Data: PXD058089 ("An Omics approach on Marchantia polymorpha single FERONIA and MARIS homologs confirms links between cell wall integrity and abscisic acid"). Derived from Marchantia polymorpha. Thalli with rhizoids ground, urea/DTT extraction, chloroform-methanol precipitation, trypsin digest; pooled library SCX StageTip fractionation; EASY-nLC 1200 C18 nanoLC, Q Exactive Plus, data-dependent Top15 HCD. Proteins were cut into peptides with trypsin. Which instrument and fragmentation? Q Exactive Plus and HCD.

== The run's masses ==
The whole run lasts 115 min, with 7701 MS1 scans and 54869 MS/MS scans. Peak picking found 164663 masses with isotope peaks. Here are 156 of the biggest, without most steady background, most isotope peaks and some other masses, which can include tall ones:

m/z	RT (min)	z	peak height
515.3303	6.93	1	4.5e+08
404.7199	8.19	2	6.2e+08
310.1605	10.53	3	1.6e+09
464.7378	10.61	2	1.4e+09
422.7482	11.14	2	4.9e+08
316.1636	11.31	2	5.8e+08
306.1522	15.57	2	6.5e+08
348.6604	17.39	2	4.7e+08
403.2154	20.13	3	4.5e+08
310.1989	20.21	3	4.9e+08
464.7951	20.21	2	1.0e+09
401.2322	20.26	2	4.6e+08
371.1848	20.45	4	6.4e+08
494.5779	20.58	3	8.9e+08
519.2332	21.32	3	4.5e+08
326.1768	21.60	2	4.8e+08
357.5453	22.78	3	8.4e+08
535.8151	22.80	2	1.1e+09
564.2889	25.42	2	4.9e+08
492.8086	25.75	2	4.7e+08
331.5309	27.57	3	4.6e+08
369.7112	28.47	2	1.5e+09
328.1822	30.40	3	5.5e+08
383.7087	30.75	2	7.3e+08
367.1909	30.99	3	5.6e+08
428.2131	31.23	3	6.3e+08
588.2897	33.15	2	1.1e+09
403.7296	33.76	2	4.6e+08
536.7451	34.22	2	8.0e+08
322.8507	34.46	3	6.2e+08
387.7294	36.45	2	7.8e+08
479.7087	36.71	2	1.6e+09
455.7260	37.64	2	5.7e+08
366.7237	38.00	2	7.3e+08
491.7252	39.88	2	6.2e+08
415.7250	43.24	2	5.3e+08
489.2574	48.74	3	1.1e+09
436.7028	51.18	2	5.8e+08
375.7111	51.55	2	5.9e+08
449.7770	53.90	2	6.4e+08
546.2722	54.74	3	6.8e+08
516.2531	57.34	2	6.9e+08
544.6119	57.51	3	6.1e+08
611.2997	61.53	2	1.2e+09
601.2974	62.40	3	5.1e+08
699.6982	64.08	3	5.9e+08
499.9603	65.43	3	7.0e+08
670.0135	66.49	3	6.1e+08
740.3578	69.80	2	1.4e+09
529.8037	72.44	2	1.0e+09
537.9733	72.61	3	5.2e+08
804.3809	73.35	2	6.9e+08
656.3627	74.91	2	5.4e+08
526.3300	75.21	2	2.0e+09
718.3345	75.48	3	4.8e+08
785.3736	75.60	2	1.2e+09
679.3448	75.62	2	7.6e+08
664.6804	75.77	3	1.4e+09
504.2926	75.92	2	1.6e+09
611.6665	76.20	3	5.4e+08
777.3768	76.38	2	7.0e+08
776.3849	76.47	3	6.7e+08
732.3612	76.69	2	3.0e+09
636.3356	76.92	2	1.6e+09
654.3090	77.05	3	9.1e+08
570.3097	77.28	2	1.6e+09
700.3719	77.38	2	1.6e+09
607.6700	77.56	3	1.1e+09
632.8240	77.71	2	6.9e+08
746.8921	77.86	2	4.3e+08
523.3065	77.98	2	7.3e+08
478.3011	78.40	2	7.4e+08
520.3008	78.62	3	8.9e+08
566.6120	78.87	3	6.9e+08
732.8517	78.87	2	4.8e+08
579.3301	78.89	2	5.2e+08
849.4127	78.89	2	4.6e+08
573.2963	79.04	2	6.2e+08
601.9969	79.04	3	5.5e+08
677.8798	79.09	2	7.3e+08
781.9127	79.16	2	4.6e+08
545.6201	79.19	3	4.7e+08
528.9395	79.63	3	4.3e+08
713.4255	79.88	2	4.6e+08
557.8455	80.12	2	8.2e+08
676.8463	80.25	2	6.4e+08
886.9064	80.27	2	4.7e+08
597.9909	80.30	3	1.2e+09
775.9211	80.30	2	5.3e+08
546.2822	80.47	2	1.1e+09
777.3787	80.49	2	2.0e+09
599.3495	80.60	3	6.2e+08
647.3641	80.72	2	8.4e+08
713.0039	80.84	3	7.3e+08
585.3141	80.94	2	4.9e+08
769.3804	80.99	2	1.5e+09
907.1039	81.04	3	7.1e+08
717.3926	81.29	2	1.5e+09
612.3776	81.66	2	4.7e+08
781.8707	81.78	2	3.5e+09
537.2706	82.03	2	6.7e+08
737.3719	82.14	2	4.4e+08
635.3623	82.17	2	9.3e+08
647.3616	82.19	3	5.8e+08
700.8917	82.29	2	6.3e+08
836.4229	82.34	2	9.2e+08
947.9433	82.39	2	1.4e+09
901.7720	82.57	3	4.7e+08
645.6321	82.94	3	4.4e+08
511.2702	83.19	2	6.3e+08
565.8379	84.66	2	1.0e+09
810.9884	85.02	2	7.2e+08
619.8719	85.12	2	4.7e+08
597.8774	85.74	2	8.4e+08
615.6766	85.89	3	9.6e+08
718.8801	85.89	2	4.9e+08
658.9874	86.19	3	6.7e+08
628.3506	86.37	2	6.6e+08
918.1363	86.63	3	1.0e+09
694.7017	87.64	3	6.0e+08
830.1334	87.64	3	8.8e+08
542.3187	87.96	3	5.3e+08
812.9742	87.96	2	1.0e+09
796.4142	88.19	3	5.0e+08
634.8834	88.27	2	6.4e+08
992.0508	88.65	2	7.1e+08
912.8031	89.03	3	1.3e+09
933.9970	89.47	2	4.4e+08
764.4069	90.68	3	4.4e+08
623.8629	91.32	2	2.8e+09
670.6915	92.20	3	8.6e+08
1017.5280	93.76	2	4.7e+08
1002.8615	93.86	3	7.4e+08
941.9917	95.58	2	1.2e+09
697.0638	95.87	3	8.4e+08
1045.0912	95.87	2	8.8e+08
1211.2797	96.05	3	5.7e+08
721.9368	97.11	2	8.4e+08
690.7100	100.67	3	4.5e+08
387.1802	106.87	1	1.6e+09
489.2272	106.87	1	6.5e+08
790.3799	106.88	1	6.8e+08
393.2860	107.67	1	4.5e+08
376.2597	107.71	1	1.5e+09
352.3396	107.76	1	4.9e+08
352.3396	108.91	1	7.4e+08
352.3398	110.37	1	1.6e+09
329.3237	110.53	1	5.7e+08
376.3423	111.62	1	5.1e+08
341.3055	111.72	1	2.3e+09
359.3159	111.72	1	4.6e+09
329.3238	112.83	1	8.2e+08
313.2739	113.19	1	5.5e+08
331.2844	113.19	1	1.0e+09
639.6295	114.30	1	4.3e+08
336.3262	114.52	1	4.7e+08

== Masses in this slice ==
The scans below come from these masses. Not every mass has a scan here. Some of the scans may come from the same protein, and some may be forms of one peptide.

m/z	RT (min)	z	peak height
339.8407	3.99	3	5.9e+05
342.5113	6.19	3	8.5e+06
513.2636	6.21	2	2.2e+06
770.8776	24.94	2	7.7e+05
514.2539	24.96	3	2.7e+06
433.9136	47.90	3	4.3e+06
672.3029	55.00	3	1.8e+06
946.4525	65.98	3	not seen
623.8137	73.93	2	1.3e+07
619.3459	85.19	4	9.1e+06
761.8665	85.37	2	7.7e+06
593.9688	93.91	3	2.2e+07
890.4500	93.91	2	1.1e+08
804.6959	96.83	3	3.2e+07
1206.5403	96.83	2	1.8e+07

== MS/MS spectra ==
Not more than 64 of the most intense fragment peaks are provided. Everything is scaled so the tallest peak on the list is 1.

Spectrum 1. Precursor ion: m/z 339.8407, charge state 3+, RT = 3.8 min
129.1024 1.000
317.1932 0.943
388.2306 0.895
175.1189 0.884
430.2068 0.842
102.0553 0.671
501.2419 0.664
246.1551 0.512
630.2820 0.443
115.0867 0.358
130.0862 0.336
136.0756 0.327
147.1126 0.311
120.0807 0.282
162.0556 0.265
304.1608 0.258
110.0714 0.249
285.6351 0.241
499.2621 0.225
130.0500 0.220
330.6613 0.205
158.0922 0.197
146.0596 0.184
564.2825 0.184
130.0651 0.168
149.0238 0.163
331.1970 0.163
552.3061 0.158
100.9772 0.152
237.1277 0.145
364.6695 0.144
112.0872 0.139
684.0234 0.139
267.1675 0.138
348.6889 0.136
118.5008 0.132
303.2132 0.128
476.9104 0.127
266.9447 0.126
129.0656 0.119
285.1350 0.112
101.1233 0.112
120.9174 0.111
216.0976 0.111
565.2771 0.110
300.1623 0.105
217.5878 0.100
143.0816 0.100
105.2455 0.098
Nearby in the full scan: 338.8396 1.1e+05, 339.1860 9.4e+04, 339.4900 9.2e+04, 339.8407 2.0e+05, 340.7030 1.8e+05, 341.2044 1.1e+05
Top candidate: TRGDAEAAAR, 99%
Explained peaks: 317.1932 -> y3, 388.2306 -> y4, 175.1189 -> y1, 430.2068 -> b4, 102.0553 -> imm(E), 501.2419 -> b5, 246.1551 -> y2, 630.2820 -> b6, 115.0867 -> AA-CO internal, 499.2621 -> y5-H2O, 158.0922 -> b3++, 112.0872 -> imm(R-NH3), 143.0816 -> AA internal

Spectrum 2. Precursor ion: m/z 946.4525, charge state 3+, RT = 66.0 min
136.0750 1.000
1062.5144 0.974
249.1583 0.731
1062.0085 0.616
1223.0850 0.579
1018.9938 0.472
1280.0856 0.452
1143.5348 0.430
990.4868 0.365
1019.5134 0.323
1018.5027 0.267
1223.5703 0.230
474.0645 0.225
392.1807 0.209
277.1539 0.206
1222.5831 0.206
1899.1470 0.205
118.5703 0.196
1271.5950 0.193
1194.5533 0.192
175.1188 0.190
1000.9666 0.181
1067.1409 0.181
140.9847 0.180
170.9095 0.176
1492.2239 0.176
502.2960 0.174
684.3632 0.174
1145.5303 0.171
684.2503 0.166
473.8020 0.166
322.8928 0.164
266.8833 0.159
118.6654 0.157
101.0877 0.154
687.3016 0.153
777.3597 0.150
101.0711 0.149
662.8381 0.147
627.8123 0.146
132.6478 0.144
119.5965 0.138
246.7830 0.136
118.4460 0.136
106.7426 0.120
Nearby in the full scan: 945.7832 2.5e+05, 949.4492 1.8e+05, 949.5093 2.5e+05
Top candidate: YLDGTYSGPQTVGELHEEKNDVVER at M+2, 85%; something unlisted, 15%
Explained peaks: 136.0750 -> imm(Y), 1062.5144 -> y19++ isotope, 249.1583 -> a2, 1062.0085 -> y19++, 1223.0850 -> y22++ isotope, 1280.0856 -> y23++, 1018.5027 -> y18++, 392.1807 -> b3, 277.1539 -> b2, 1222.5831 -> y22++, 1271.5950 -> y23-NH3++, 175.1188 -> y1, 502.2960 -> y4, 101.0711 -> imm(Q), 627.8123 -> y10++

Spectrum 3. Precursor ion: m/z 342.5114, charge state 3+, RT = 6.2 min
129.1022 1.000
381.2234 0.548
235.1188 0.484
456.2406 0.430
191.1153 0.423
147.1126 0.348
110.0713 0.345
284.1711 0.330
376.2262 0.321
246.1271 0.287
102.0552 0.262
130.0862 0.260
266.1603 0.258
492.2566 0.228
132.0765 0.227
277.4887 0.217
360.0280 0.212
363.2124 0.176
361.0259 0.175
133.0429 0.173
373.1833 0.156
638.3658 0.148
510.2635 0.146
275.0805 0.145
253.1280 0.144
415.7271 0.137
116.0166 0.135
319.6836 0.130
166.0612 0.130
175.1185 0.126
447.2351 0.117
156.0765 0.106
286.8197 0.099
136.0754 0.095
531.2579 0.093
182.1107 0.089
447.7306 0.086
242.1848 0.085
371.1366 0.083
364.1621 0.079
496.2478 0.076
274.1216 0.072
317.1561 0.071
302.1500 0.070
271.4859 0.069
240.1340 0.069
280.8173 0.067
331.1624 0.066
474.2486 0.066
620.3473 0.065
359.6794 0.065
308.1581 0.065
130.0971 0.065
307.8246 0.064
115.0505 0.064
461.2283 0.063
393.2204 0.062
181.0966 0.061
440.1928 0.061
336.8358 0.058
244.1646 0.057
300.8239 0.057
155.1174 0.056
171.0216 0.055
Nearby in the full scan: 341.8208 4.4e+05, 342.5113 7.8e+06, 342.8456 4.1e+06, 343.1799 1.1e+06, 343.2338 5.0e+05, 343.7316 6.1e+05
Top candidate: NC[+57.0215]LKEPHK, 99%
Explained peaks: 129.1022 -> y1-H2O, 381.2234 -> y3, 456.2406 -> y7++, 191.1153 -> y3++, 147.1126 -> y1, 110.0713 -> imm(H), 284.1711 -> y2, 376.2262 -> y6++, 102.0552 -> imm(E), 130.0862 -> y1-NH3, 266.1603 -> y2-H2O, 492.2566 -> y4-H2O, 363.2124 -> y3-H2O, 133.0429 -> imm(C(cam)), 638.3658 -> y5, 510.2635 -> y4, 275.0805 -> b2, 319.6836 -> y5++, 447.2351 -> y7-H2O++, 531.2579 -> C[+57.0215]LKE internal, 447.7306 -> y7-NH3++, 371.1366 -> b3-NH3, 364.1621 -> EPH internal, 620.3473 -> y5-H2O, 336.8358 -> p-NH3+++

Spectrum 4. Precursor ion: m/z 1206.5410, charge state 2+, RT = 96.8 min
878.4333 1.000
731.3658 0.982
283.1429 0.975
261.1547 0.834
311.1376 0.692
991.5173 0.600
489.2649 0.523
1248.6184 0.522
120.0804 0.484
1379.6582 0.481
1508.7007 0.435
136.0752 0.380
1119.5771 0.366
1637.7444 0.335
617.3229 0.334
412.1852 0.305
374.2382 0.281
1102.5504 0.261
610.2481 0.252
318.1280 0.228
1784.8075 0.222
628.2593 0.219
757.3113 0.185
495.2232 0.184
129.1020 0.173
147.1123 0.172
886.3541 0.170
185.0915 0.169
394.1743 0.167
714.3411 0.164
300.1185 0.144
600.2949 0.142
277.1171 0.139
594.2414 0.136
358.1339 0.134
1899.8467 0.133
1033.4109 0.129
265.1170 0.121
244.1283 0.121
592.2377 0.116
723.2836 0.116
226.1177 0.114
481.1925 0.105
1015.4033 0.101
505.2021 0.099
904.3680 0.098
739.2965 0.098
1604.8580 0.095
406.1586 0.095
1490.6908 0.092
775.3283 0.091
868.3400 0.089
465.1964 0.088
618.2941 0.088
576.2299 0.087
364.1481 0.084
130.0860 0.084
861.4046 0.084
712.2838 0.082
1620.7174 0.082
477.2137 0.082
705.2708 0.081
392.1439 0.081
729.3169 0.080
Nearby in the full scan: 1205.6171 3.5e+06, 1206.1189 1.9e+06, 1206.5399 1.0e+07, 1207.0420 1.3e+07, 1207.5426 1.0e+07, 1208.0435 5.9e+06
Top candidate: FYTTDFEEMEQLFNQDINK, 99%
Explained peaks: 878.4333 -> y7, 731.3658 -> y6, 283.1429 -> a2, 261.1547 -> y2, 311.1376 -> b2, 991.5173 -> y8, 489.2649 -> y4, 1248.6184 -> y10, 120.0804 -> imm(F), 1379.6582 -> y11, 1508.7007 -> y12, 136.0752 -> imm(Y), 1119.5771 -> y9, 1637.7444 -> y13, 617.3229 -> y5, 412.1852 -> b3, 374.2382 -> y3, 1102.5504 -> y9-NH3, 610.2481 -> b5-H2O, 318.1280 -> TTD internal, 1784.8075 -> y14, 628.2593 -> b5, 757.3113 -> b6-H2O, 495.2232 -> b4-H2O, 129.1020 -> y1-H2O, 147.1123 -> y1, 886.3541 -> b7-H2O, 394.1743 -> b3-H2O, 714.3411 -> y6-NH3, 300.1185 -> TTD-H2O internal, 600.2949 -> y5-NH3, 277.1171 -> FE internal, 358.1339 -> NQD internal, 1899.8467 -> y15, 1033.4109 -> b8, 265.1170 -> YT internal, 244.1283 -> y2-NH3, 481.1925 -> YTTD internal, 1015.4033 -> b8-H2O, 505.2021 -> FNQD internal, 904.3680 -> b7, 406.1586 -> FEE internal, 1490.6908 -> y12-H2O, 775.3283 -> b6, 465.1964 -> TTDF internal, 364.1481 -> TDF internal, 130.0860 -> y1-NH3, 861.4046 -> y7-NH3, 1620.7174 -> y13-NH3, 392.1439 -> DFE internal

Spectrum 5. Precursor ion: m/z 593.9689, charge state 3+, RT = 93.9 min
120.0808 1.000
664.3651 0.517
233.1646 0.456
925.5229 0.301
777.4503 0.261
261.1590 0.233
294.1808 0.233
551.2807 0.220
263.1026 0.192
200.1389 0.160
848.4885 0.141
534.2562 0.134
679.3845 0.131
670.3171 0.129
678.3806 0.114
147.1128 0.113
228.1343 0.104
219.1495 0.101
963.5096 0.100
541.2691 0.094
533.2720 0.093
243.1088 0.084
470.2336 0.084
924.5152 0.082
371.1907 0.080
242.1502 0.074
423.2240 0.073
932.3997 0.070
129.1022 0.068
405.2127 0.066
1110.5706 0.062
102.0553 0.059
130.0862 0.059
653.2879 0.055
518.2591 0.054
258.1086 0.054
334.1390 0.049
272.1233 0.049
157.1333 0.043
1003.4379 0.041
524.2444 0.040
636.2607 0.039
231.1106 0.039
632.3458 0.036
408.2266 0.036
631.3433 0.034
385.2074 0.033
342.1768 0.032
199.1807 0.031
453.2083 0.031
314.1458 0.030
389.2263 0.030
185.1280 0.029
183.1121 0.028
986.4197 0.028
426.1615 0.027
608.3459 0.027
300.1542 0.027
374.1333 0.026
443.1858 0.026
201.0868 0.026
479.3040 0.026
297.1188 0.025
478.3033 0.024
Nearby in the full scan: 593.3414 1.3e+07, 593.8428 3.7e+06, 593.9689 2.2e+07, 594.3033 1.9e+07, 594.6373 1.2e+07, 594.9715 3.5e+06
Top candidate: NLNQAEFDALLQEFK, 99%
Explained peaks: 120.0808 -> imm(F), 664.3651 -> y5, 777.4503 -> y6, 294.1808 -> y2, 551.2807 -> y4, 263.1026 -> FD internal, 200.1389 -> a2, 848.4885 -> y7, 534.2562 -> y4-NH3, 670.3171 -> b6, 147.1128 -> y1, 228.1343 -> b2, 963.5096 -> y8, 541.2691 -> b5, 533.2720 -> y4-H2O, 243.1088 -> NQ internal, 470.2336 -> b4, 371.1907 -> LQE internal, 242.1502 -> LQ internal, 423.2240 -> y3, 932.3997 -> b8, 129.1022 -> y1-H2O, 405.2127 -> y3-H2O, 1110.5706 -> y9, 102.0553 -> imm(E), 130.0862 -> y1-NH3, 653.2879 -> b6-NH3, 518.2591 -> y13+++, 258.1086 -> QE internal, 334.1390 -> FDA internal, 157.1333 -> AL-CO internal, 1003.4379 -> b9, 524.2444 -> b5-NH3, 342.1768 -> b3, 453.2083 -> b4-NH3, 314.1458 -> NQA internal, 389.2263 -> y6++, 185.1280 -> AL internal, 986.4197 -> b9-NH3, 300.1542 -> DAL internal, 443.1858 -> NQAE internal, 201.0868 -> AE internal
Probable second peptide in the scan: FLFVAEAIFK [z=2] - 261.1590 -> b2, 408.2266 -> b3, 478.3033 -> y4, 678.3806 -> y6, 924.5152 -> y8

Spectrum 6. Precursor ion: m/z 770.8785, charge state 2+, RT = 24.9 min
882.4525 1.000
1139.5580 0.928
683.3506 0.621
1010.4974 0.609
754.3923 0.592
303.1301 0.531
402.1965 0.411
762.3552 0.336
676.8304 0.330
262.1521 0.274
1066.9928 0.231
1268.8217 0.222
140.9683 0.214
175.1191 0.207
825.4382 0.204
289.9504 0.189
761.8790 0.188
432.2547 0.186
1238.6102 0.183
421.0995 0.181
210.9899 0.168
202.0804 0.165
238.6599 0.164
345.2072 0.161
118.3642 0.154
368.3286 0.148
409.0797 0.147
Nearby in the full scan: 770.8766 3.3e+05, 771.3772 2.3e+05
Top candidate: TSNVEQGAAGGHGLSR, 99%
Explained peaks: 882.4525 -> y10, 1139.5580 -> y12, 683.3506 -> y7, 1010.4974 -> y11, 754.3923 -> y8, 303.1301 -> b3, 402.1965 -> b4, 762.3552 -> p-NH3++, 676.8304 -> y14++, 262.1521 -> y2, 175.1191 -> y1, 825.4382 -> y9, 761.8790 -> p-H2O++, 432.2547 -> y4, 1238.6102 -> y13, 202.0804 -> SN internal

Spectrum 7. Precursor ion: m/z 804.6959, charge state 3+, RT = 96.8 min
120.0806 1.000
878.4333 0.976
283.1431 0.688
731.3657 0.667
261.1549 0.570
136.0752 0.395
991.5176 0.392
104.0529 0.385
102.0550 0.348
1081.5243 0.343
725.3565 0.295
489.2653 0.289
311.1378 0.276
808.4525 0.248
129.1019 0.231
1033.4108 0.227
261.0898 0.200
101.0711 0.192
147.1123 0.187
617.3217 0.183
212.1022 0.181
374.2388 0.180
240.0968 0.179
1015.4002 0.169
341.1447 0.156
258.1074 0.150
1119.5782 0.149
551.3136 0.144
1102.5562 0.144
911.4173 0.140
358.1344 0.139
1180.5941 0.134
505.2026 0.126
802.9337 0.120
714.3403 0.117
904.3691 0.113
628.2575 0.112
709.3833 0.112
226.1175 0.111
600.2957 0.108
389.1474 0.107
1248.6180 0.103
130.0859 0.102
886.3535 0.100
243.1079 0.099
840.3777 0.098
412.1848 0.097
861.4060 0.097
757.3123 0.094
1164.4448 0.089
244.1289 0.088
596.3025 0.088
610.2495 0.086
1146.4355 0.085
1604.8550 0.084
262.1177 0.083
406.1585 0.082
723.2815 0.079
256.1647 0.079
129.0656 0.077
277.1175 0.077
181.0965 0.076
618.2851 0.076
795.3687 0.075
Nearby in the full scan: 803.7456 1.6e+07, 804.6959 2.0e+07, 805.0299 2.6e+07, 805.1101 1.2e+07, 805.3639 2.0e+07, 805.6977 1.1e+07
The same neutral mass as scan 4, in a different charge state and at about the same time. Shared peaks include that scan's y3, y4, y5, y6, y7, y8, y9 and y10.
Top candidate: FYTTDFEEMEQLFNQDINK, 99%
Explained peaks: 120.0806 -> imm(F), 878.4333 -> y7, 283.1431 -> a2, 731.3657 -> y6, 261.1549 -> y2, 136.0752 -> imm(Y), 991.5176 -> y8, 104.0529 -> imm(M), 102.0550 -> imm(E), 489.2653 -> y4, 311.1378 -> b2, 129.1019 -> y1-H2O, 1033.4108 -> b8, 261.0898 -> EM internal, 101.0711 -> imm(Q), 147.1123 -> y1, 617.3217 -> y5, 374.2388 -> y3, 240.0968 -> EQ-H2O internal, 1015.4002 -> b8-H2O, 258.1074 -> EQ internal, 1119.5782 -> y9, 1102.5562 -> y9-NH3, 358.1344 -> NQD internal, 505.2026 -> FNQD internal, 714.3403 -> y6-NH3, 904.3691 -> b7, 628.2575 -> b5, 600.2957 -> y5-NH3, 389.1474 -> MEQ internal, 1248.6180 -> y10, 130.0859 -> y1-NH3, 886.3535 -> b7-H2O, 243.1079 -> NQ internal, 412.1848 -> b3, 861.4060 -> y7-NH3, 757.3123 -> b6-H2O, 1164.4448 -> b9, 244.1289 -> y2-NH3, 610.2495 -> b5-H2O, 1146.4355 -> b9-H2O, 262.1177 -> FN internal, 406.1585 -> FEE internal, 277.1175 -> FE internal

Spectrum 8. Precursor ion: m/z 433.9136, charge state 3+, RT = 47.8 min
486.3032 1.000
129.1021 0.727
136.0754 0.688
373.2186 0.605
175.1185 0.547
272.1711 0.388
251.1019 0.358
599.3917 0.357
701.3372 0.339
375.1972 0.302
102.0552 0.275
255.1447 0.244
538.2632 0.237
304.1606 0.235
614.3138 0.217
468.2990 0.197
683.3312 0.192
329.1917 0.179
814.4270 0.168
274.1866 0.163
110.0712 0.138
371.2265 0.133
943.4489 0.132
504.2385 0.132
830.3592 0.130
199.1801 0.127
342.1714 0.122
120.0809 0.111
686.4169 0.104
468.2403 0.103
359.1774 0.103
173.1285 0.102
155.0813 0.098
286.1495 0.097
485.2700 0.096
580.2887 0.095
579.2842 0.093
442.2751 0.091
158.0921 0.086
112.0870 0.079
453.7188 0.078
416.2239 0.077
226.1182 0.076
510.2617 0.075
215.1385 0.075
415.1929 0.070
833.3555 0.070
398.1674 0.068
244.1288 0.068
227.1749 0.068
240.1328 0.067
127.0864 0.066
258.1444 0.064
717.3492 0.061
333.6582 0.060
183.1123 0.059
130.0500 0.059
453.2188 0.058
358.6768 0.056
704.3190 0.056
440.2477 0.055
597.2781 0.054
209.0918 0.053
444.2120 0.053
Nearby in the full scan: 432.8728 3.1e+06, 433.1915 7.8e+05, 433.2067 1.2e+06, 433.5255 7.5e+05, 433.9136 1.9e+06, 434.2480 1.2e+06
Top candidate: KEINESLLTPR, 99%
Explained peaks: 486.3032 -> y4, 373.2186 -> y3, 175.1185 -> y1, 272.1711 -> y2, 599.3917 -> y5, 701.3372 -> b6, 102.0552 -> imm(E), 255.1447 -> y2-NH3, 614.3138 -> b5, 683.3312 -> b6-H2O, 814.4270 -> b7, 371.2265 -> b3, 199.1801 -> LL-CO internal, 342.1714 -> b6-H2O++, 686.4169 -> y6, 468.2403 -> b4-NH3, 485.2700 -> b4, 158.0921 -> y1-NH3, 112.0870 -> imm(R-NH3), 215.1385 -> LT internal, 227.1749 -> LL internal, 240.1328 -> b2-H2O, 258.1444 -> b2

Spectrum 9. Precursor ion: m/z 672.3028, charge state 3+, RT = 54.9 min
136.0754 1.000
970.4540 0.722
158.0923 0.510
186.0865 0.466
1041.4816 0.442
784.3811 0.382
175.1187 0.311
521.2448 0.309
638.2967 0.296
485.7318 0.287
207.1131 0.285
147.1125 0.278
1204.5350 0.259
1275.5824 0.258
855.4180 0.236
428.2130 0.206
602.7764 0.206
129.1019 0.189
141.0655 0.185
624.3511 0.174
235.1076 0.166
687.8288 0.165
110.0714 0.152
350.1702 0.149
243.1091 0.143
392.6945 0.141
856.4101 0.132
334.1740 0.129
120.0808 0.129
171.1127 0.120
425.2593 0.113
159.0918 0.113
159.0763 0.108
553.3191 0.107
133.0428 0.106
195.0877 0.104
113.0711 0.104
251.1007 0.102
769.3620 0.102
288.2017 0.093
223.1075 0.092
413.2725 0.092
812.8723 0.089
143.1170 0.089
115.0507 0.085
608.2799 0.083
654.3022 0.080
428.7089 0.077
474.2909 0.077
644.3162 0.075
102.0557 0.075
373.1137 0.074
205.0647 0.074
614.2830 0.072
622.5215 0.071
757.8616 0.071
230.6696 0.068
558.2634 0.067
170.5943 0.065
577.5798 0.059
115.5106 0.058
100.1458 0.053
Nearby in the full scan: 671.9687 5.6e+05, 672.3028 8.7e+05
Top candidate: NAGM[+15.9949]SYVAYAN[+0.9840]AC[+57.0215]AQHLR at M+1, 90%
Explained peaks: 136.0754 -> imm(Y), 970.4540 -> y8, 158.0923 -> a2, 186.0865 -> b2, 1041.4816 -> y9, 784.3811 -> y6, 175.1187 -> y1, 521.2448 -> y9++, 638.2967 -> y11++, 485.7318 -> y8++, 207.1131 -> AY-CO internal, 1204.5350 -> y10, 1275.5824 -> y11, 855.4180 -> y7, 428.2130 -> y7++, 602.7764 -> y10++, 624.3511 -> y5, 235.1076 -> AY internal, 687.8288 -> y12++, 110.0714 -> imm(H), 350.1702 -> SYV internal, 243.1091 -> b3, 392.6945 -> y6++, 334.1740 -> YVA internal, 171.1127 -> VA internal, 425.2593 -> y3, 553.3191 -> y4, 133.0428 -> imm(C(cam)), 251.1007 -> SY internal, 769.3620 -> y13++, 288.2017 -> y2, 223.1075 -> SY-CO internal, 812.8723 -> y14++, 143.1170 -> VA-CO internal, 373.1137 -> b4-NH3, 205.0647 -> GM[+15.9949] internal

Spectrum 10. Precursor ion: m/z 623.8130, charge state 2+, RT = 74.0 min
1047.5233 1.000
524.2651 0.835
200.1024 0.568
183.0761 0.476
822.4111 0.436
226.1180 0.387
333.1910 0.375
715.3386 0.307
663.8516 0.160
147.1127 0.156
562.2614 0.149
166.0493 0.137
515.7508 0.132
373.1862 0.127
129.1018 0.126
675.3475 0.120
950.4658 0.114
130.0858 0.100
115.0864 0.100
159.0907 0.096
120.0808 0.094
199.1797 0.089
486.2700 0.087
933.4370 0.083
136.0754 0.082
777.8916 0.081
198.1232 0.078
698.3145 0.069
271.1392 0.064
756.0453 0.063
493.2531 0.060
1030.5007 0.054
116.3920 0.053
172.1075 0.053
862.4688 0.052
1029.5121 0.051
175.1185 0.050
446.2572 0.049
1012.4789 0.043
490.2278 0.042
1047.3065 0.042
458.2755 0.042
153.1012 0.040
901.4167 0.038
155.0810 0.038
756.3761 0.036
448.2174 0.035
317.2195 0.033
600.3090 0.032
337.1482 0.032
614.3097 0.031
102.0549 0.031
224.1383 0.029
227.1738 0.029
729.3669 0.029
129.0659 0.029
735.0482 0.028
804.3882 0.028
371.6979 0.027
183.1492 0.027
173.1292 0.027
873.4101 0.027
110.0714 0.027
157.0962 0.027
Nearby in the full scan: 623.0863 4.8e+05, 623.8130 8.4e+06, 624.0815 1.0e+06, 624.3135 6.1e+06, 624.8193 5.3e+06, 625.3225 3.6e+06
Top candidate: AQPQFLNDWK, 99%
Explained peaks: 1047.5233 -> y8, 524.2651 -> y8++, 200.1024 -> b2, 183.0761 -> b2-NH3, 822.4111 -> y6, 226.1180 -> QP internal, 333.1910 -> y2, 715.3386 -> PQFLND internal, 147.1127 -> y1, 562.2614 -> y4, 515.7508 -> y8-NH3++, 373.1862 -> PQF internal, 129.1018 -> y1-H2O, 675.3475 -> y5, 950.4658 -> y7, 130.0858 -> y1-NH3, 159.0907 -> imm(W), 120.0808 -> imm(F), 486.2700 -> PQFL internal, 933.4370 -> y7-NH3, 198.1232 -> QP-CO internal, 1030.5007 -> y8-NH3, 172.1075 -> a2, 1029.5121 -> y8-H2O, 490.2278 -> FLND internal, 448.2174 -> y3, 600.3090 -> PQFLN internal

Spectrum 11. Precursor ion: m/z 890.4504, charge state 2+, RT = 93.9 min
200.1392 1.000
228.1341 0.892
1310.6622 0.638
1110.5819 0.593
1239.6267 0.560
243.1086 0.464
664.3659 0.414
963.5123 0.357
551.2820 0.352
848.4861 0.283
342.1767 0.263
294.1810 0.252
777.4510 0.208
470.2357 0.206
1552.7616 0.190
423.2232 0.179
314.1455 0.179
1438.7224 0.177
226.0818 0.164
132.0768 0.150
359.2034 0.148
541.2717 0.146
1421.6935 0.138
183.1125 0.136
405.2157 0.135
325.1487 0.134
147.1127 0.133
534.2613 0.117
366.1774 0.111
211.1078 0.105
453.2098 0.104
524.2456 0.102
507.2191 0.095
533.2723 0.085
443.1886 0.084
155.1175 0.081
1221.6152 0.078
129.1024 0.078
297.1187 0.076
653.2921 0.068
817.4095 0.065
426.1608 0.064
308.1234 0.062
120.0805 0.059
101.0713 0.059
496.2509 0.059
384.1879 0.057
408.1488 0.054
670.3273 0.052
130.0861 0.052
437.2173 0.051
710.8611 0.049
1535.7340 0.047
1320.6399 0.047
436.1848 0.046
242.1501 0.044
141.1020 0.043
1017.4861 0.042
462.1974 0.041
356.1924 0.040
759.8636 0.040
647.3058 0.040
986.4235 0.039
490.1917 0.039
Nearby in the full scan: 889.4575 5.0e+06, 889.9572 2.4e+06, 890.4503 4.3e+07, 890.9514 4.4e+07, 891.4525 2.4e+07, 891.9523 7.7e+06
Same neutral mass as scan 5, in a different charge state and at about the same time. The peaks in common include that scan's y2, y3, y4, y5, y6, y7, y8 and y9.
Top candidate: NLNQAEFDALLQEFK, 99%
Explained peaks: 200.1392 -> a2, 228.1341 -> b2, 1310.6622 -> y11, 1110.5819 -> y9, 1239.6267 -> y10, 243.1086 -> NQ internal, 664.3659 -> y5, 963.5123 -> y8, 551.2820 -> y4, 848.4861 -> y7, 342.1767 -> b3, 294.1810 -> y2, 777.4510 -> y6, 470.2357 -> b4, 1552.7616 -> y13, 423.2232 -> y3, 314.1455 -> NQA internal, 1438.7224 -> y12, 541.2717 -> b5, 1421.6935 -> y12-NH3, 405.2157 -> y3-H2O, 325.1487 -> b3-NH3, 147.1127 -> y1, 211.1078 -> b2-NH3, 453.2098 -> b4-NH3, 524.2456 -> b5-NH3, 533.2723 -> y4-H2O, 443.1886 -> NQAE internal, 1221.6152 -> y10-H2O, 129.1024 -> y1-H2O, 653.2921 -> b6-NH3, 120.0805 -> imm(F), 101.0713 -> imm(Q), 130.0861 -> y1-NH3, 710.8611 -> y12-H2O++, 1535.7340 -> y13-NH3, 242.1501 -> LQ internal, 356.1924 -> LNQ internal, 986.4235 -> b9-NH3

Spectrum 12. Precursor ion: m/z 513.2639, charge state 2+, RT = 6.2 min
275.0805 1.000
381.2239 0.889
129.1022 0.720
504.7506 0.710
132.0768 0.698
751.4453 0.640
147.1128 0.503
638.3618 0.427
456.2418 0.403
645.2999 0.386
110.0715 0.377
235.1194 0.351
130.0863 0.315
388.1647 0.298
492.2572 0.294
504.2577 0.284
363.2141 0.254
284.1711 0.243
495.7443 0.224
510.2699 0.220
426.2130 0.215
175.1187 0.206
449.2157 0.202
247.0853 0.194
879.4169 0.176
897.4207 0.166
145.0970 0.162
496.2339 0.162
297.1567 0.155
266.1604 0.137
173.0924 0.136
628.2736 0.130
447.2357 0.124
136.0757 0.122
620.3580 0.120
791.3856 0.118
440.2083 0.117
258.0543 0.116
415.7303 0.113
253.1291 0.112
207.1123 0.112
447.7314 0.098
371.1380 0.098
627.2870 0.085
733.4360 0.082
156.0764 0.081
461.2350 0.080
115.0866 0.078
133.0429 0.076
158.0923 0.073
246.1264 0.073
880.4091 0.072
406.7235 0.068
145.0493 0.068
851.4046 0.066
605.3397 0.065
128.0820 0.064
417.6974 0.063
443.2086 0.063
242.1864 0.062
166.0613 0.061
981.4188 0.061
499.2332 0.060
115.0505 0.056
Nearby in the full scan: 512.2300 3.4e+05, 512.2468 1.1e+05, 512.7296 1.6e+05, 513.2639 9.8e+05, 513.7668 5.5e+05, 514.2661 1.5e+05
The same neutral mass as scan 3, at another charge and at about the same time. Shared peaks include scan 3's b2, y1, y2, y3, y4, y5 and y7++.
Top candidate: NC[+57.0215]LKEPHK, 99%
Explained peaks: 275.0805 -> b2, 381.2239 -> y3, 129.1022 -> y1-H2O, 504.7506 -> p-NH3++, 751.4453 -> y6, 147.1128 -> y1, 638.3618 -> y5, 456.2418 -> y7++, 645.2999 -> b5, 110.0715 -> imm(H), 235.1194 -> PH internal, 130.0863 -> y1-NH3, 388.1647 -> b3, 492.2572 -> y4-H2O, 504.2577 -> p-H2O++, 363.2141 -> y3-H2O, 284.1711 -> y2, 510.2699 -> y4, 247.0853 -> a2, 879.4169 -> b7, 266.1604 -> y2-H2O, 628.2736 -> b5-NH3, 447.2357 -> y7-H2O++, 440.2083 -> b7++, 258.0543 -> b2-NH3, 447.7314 -> y7-NH3++, 371.1380 -> b3-NH3, 627.2870 -> b5-H2O, 733.4360 -> y6-H2O, 133.0429 -> imm(C(cam)), 242.1864 -> LK internal, 499.2332 -> b4-NH3

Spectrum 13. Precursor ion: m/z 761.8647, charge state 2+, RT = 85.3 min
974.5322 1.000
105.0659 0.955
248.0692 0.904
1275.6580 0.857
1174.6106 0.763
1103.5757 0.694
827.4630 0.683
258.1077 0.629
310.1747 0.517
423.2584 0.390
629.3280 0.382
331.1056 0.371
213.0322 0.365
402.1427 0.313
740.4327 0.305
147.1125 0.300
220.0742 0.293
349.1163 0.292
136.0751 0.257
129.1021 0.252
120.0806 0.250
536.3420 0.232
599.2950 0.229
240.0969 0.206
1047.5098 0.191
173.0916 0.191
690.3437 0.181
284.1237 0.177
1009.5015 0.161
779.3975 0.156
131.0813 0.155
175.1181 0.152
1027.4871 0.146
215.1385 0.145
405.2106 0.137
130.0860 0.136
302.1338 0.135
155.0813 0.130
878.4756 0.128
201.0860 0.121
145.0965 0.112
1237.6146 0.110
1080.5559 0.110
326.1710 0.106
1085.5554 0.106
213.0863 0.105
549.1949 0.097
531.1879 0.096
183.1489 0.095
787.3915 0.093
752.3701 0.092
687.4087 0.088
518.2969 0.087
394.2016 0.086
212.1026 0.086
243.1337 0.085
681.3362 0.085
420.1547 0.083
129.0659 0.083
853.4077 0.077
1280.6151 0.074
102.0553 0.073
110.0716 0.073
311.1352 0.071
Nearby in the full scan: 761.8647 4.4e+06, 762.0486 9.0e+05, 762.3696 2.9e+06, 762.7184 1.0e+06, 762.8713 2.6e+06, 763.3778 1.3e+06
Top candidate: SC[+57.0215]TAEFSGFLLYK, 99%
Explained peaks: 974.5322 -> y8, 248.0692 -> b2, 1275.6580 -> y11, 1174.6106 -> y10, 1103.5757 -> y9, 827.4630 -> y7, 310.1747 -> y2, 423.2584 -> y3, 629.3280 -> y11-H2O++, 331.1056 -> b3-H2O, 402.1427 -> b4-H2O, 740.4327 -> y6, 147.1125 -> y1, 220.0742 -> a2, 349.1163 -> b3, 136.0751 -> imm(Y), 129.1021 -> y1-H2O, 120.0806 -> imm(F), 536.3420 -> y4, 173.0916 -> TA internal, 284.1237 -> TAE-H2O internal, 405.2106 -> SGFL internal, 130.0860 -> y1-NH3, 302.1338 -> TAE internal, 155.0813 -> TA-H2O internal, 201.0860 -> AE internal, 145.0965 -> TA-CO internal, 1085.5554 -> y9-H2O, 549.1949 -> b5, 531.1879 -> b5-H2O, 420.1547 -> b4, 102.0553 -> imm(E)

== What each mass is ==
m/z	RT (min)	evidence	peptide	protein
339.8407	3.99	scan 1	TRGDAEAAAR	arginyltransferase (A0A176W2V3)
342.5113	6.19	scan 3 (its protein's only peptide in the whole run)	NC[+57.0215]LKEPHK	ATP synthase subunit epsilon, mitochondrial (A0A176VF18) (rests on one peptide)
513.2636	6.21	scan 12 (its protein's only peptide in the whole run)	NC[+57.0215]LKEPHK	ATP synthase subunit epsilon, mitochondrial (A0A176VF18) (rests on one peptide)
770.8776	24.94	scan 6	TSNVEQGAAGGHGLSR	arginyltransferase (A0A176W2V3)
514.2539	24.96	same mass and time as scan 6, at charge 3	TSNVEQGAAGGHGLSR	arginyltransferase (A0A176W2V3)
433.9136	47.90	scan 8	KEINESLLTPR	magnesium-protoporphyrin IX monomethyl ester (oxidative) cyclase (A0A176WAM2)
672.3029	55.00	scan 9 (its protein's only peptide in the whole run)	NAGM[+15.9949]SYVAYAN[+0.9840]AC[+57.0215]AQHLR at M+1	ATP synthase subunit epsilon, mitochondrial (A0A176VF18) (rests on one peptide)
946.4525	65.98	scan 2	YLDGTYSGPQTVGELHEEKNDVVER at M+2	arginyltransferase (A0A176W2V3)
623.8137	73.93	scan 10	AQPQFLNDWK	magnesium-protoporphyrin IX monomethyl ester (oxidative) cyclase (A0A176WAM2)
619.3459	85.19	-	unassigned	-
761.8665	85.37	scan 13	SC[+57.0215]TAEFSGFLLYK	magnesium-protoporphyrin IX monomethyl ester (oxidative) cyclase (A0A176WAM2)
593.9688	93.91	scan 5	NLNQAEFDALLQEFK	magnesium-protoporphyrin IX monomethyl ester (oxidative) cyclase (A0A176WAM2)
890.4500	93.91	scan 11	NLNQAEFDALLQEFK	magnesium-protoporphyrin IX monomethyl ester (oxidative) cyclase (A0A176WAM2)
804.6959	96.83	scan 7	FYTTDFEEMEQLFNQDINK	magnesium-protoporphyrin IX monomethyl ester (oxidative) cyclase (A0A176WAM2)
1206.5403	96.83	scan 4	FYTTDFEEMEQLFNQDINK	magnesium-protoporphyrin IX monomethyl ester (oxidative) cyclase (A0A176WAM2)

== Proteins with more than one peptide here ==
- Scans 1, 2 and 6: 3 peptides of arginyltransferase (AXG93_2407s1040, A0A176W2V3). These scans cover residues 140-164, 182-197 and 574-583 of its 687 residues.
- Scans 3, 9 and 12: 2 peptides of ATP synthase subunit epsilon, mitochondrial (AXG93_461s1130, A0A176VF18). These scans cover residues 23-48 of its 81 residues.
- Scans 4, 5, 7, 8, 10, 11 and 13: 5 peptides of magnesium-protoporphyrin IX monomethyl ester (oxidative) cyclase (AXG93_3884s1390, A0A176WAM2). These scans cover residues 65-109, 145-157 and 275-284 of its 415 residues.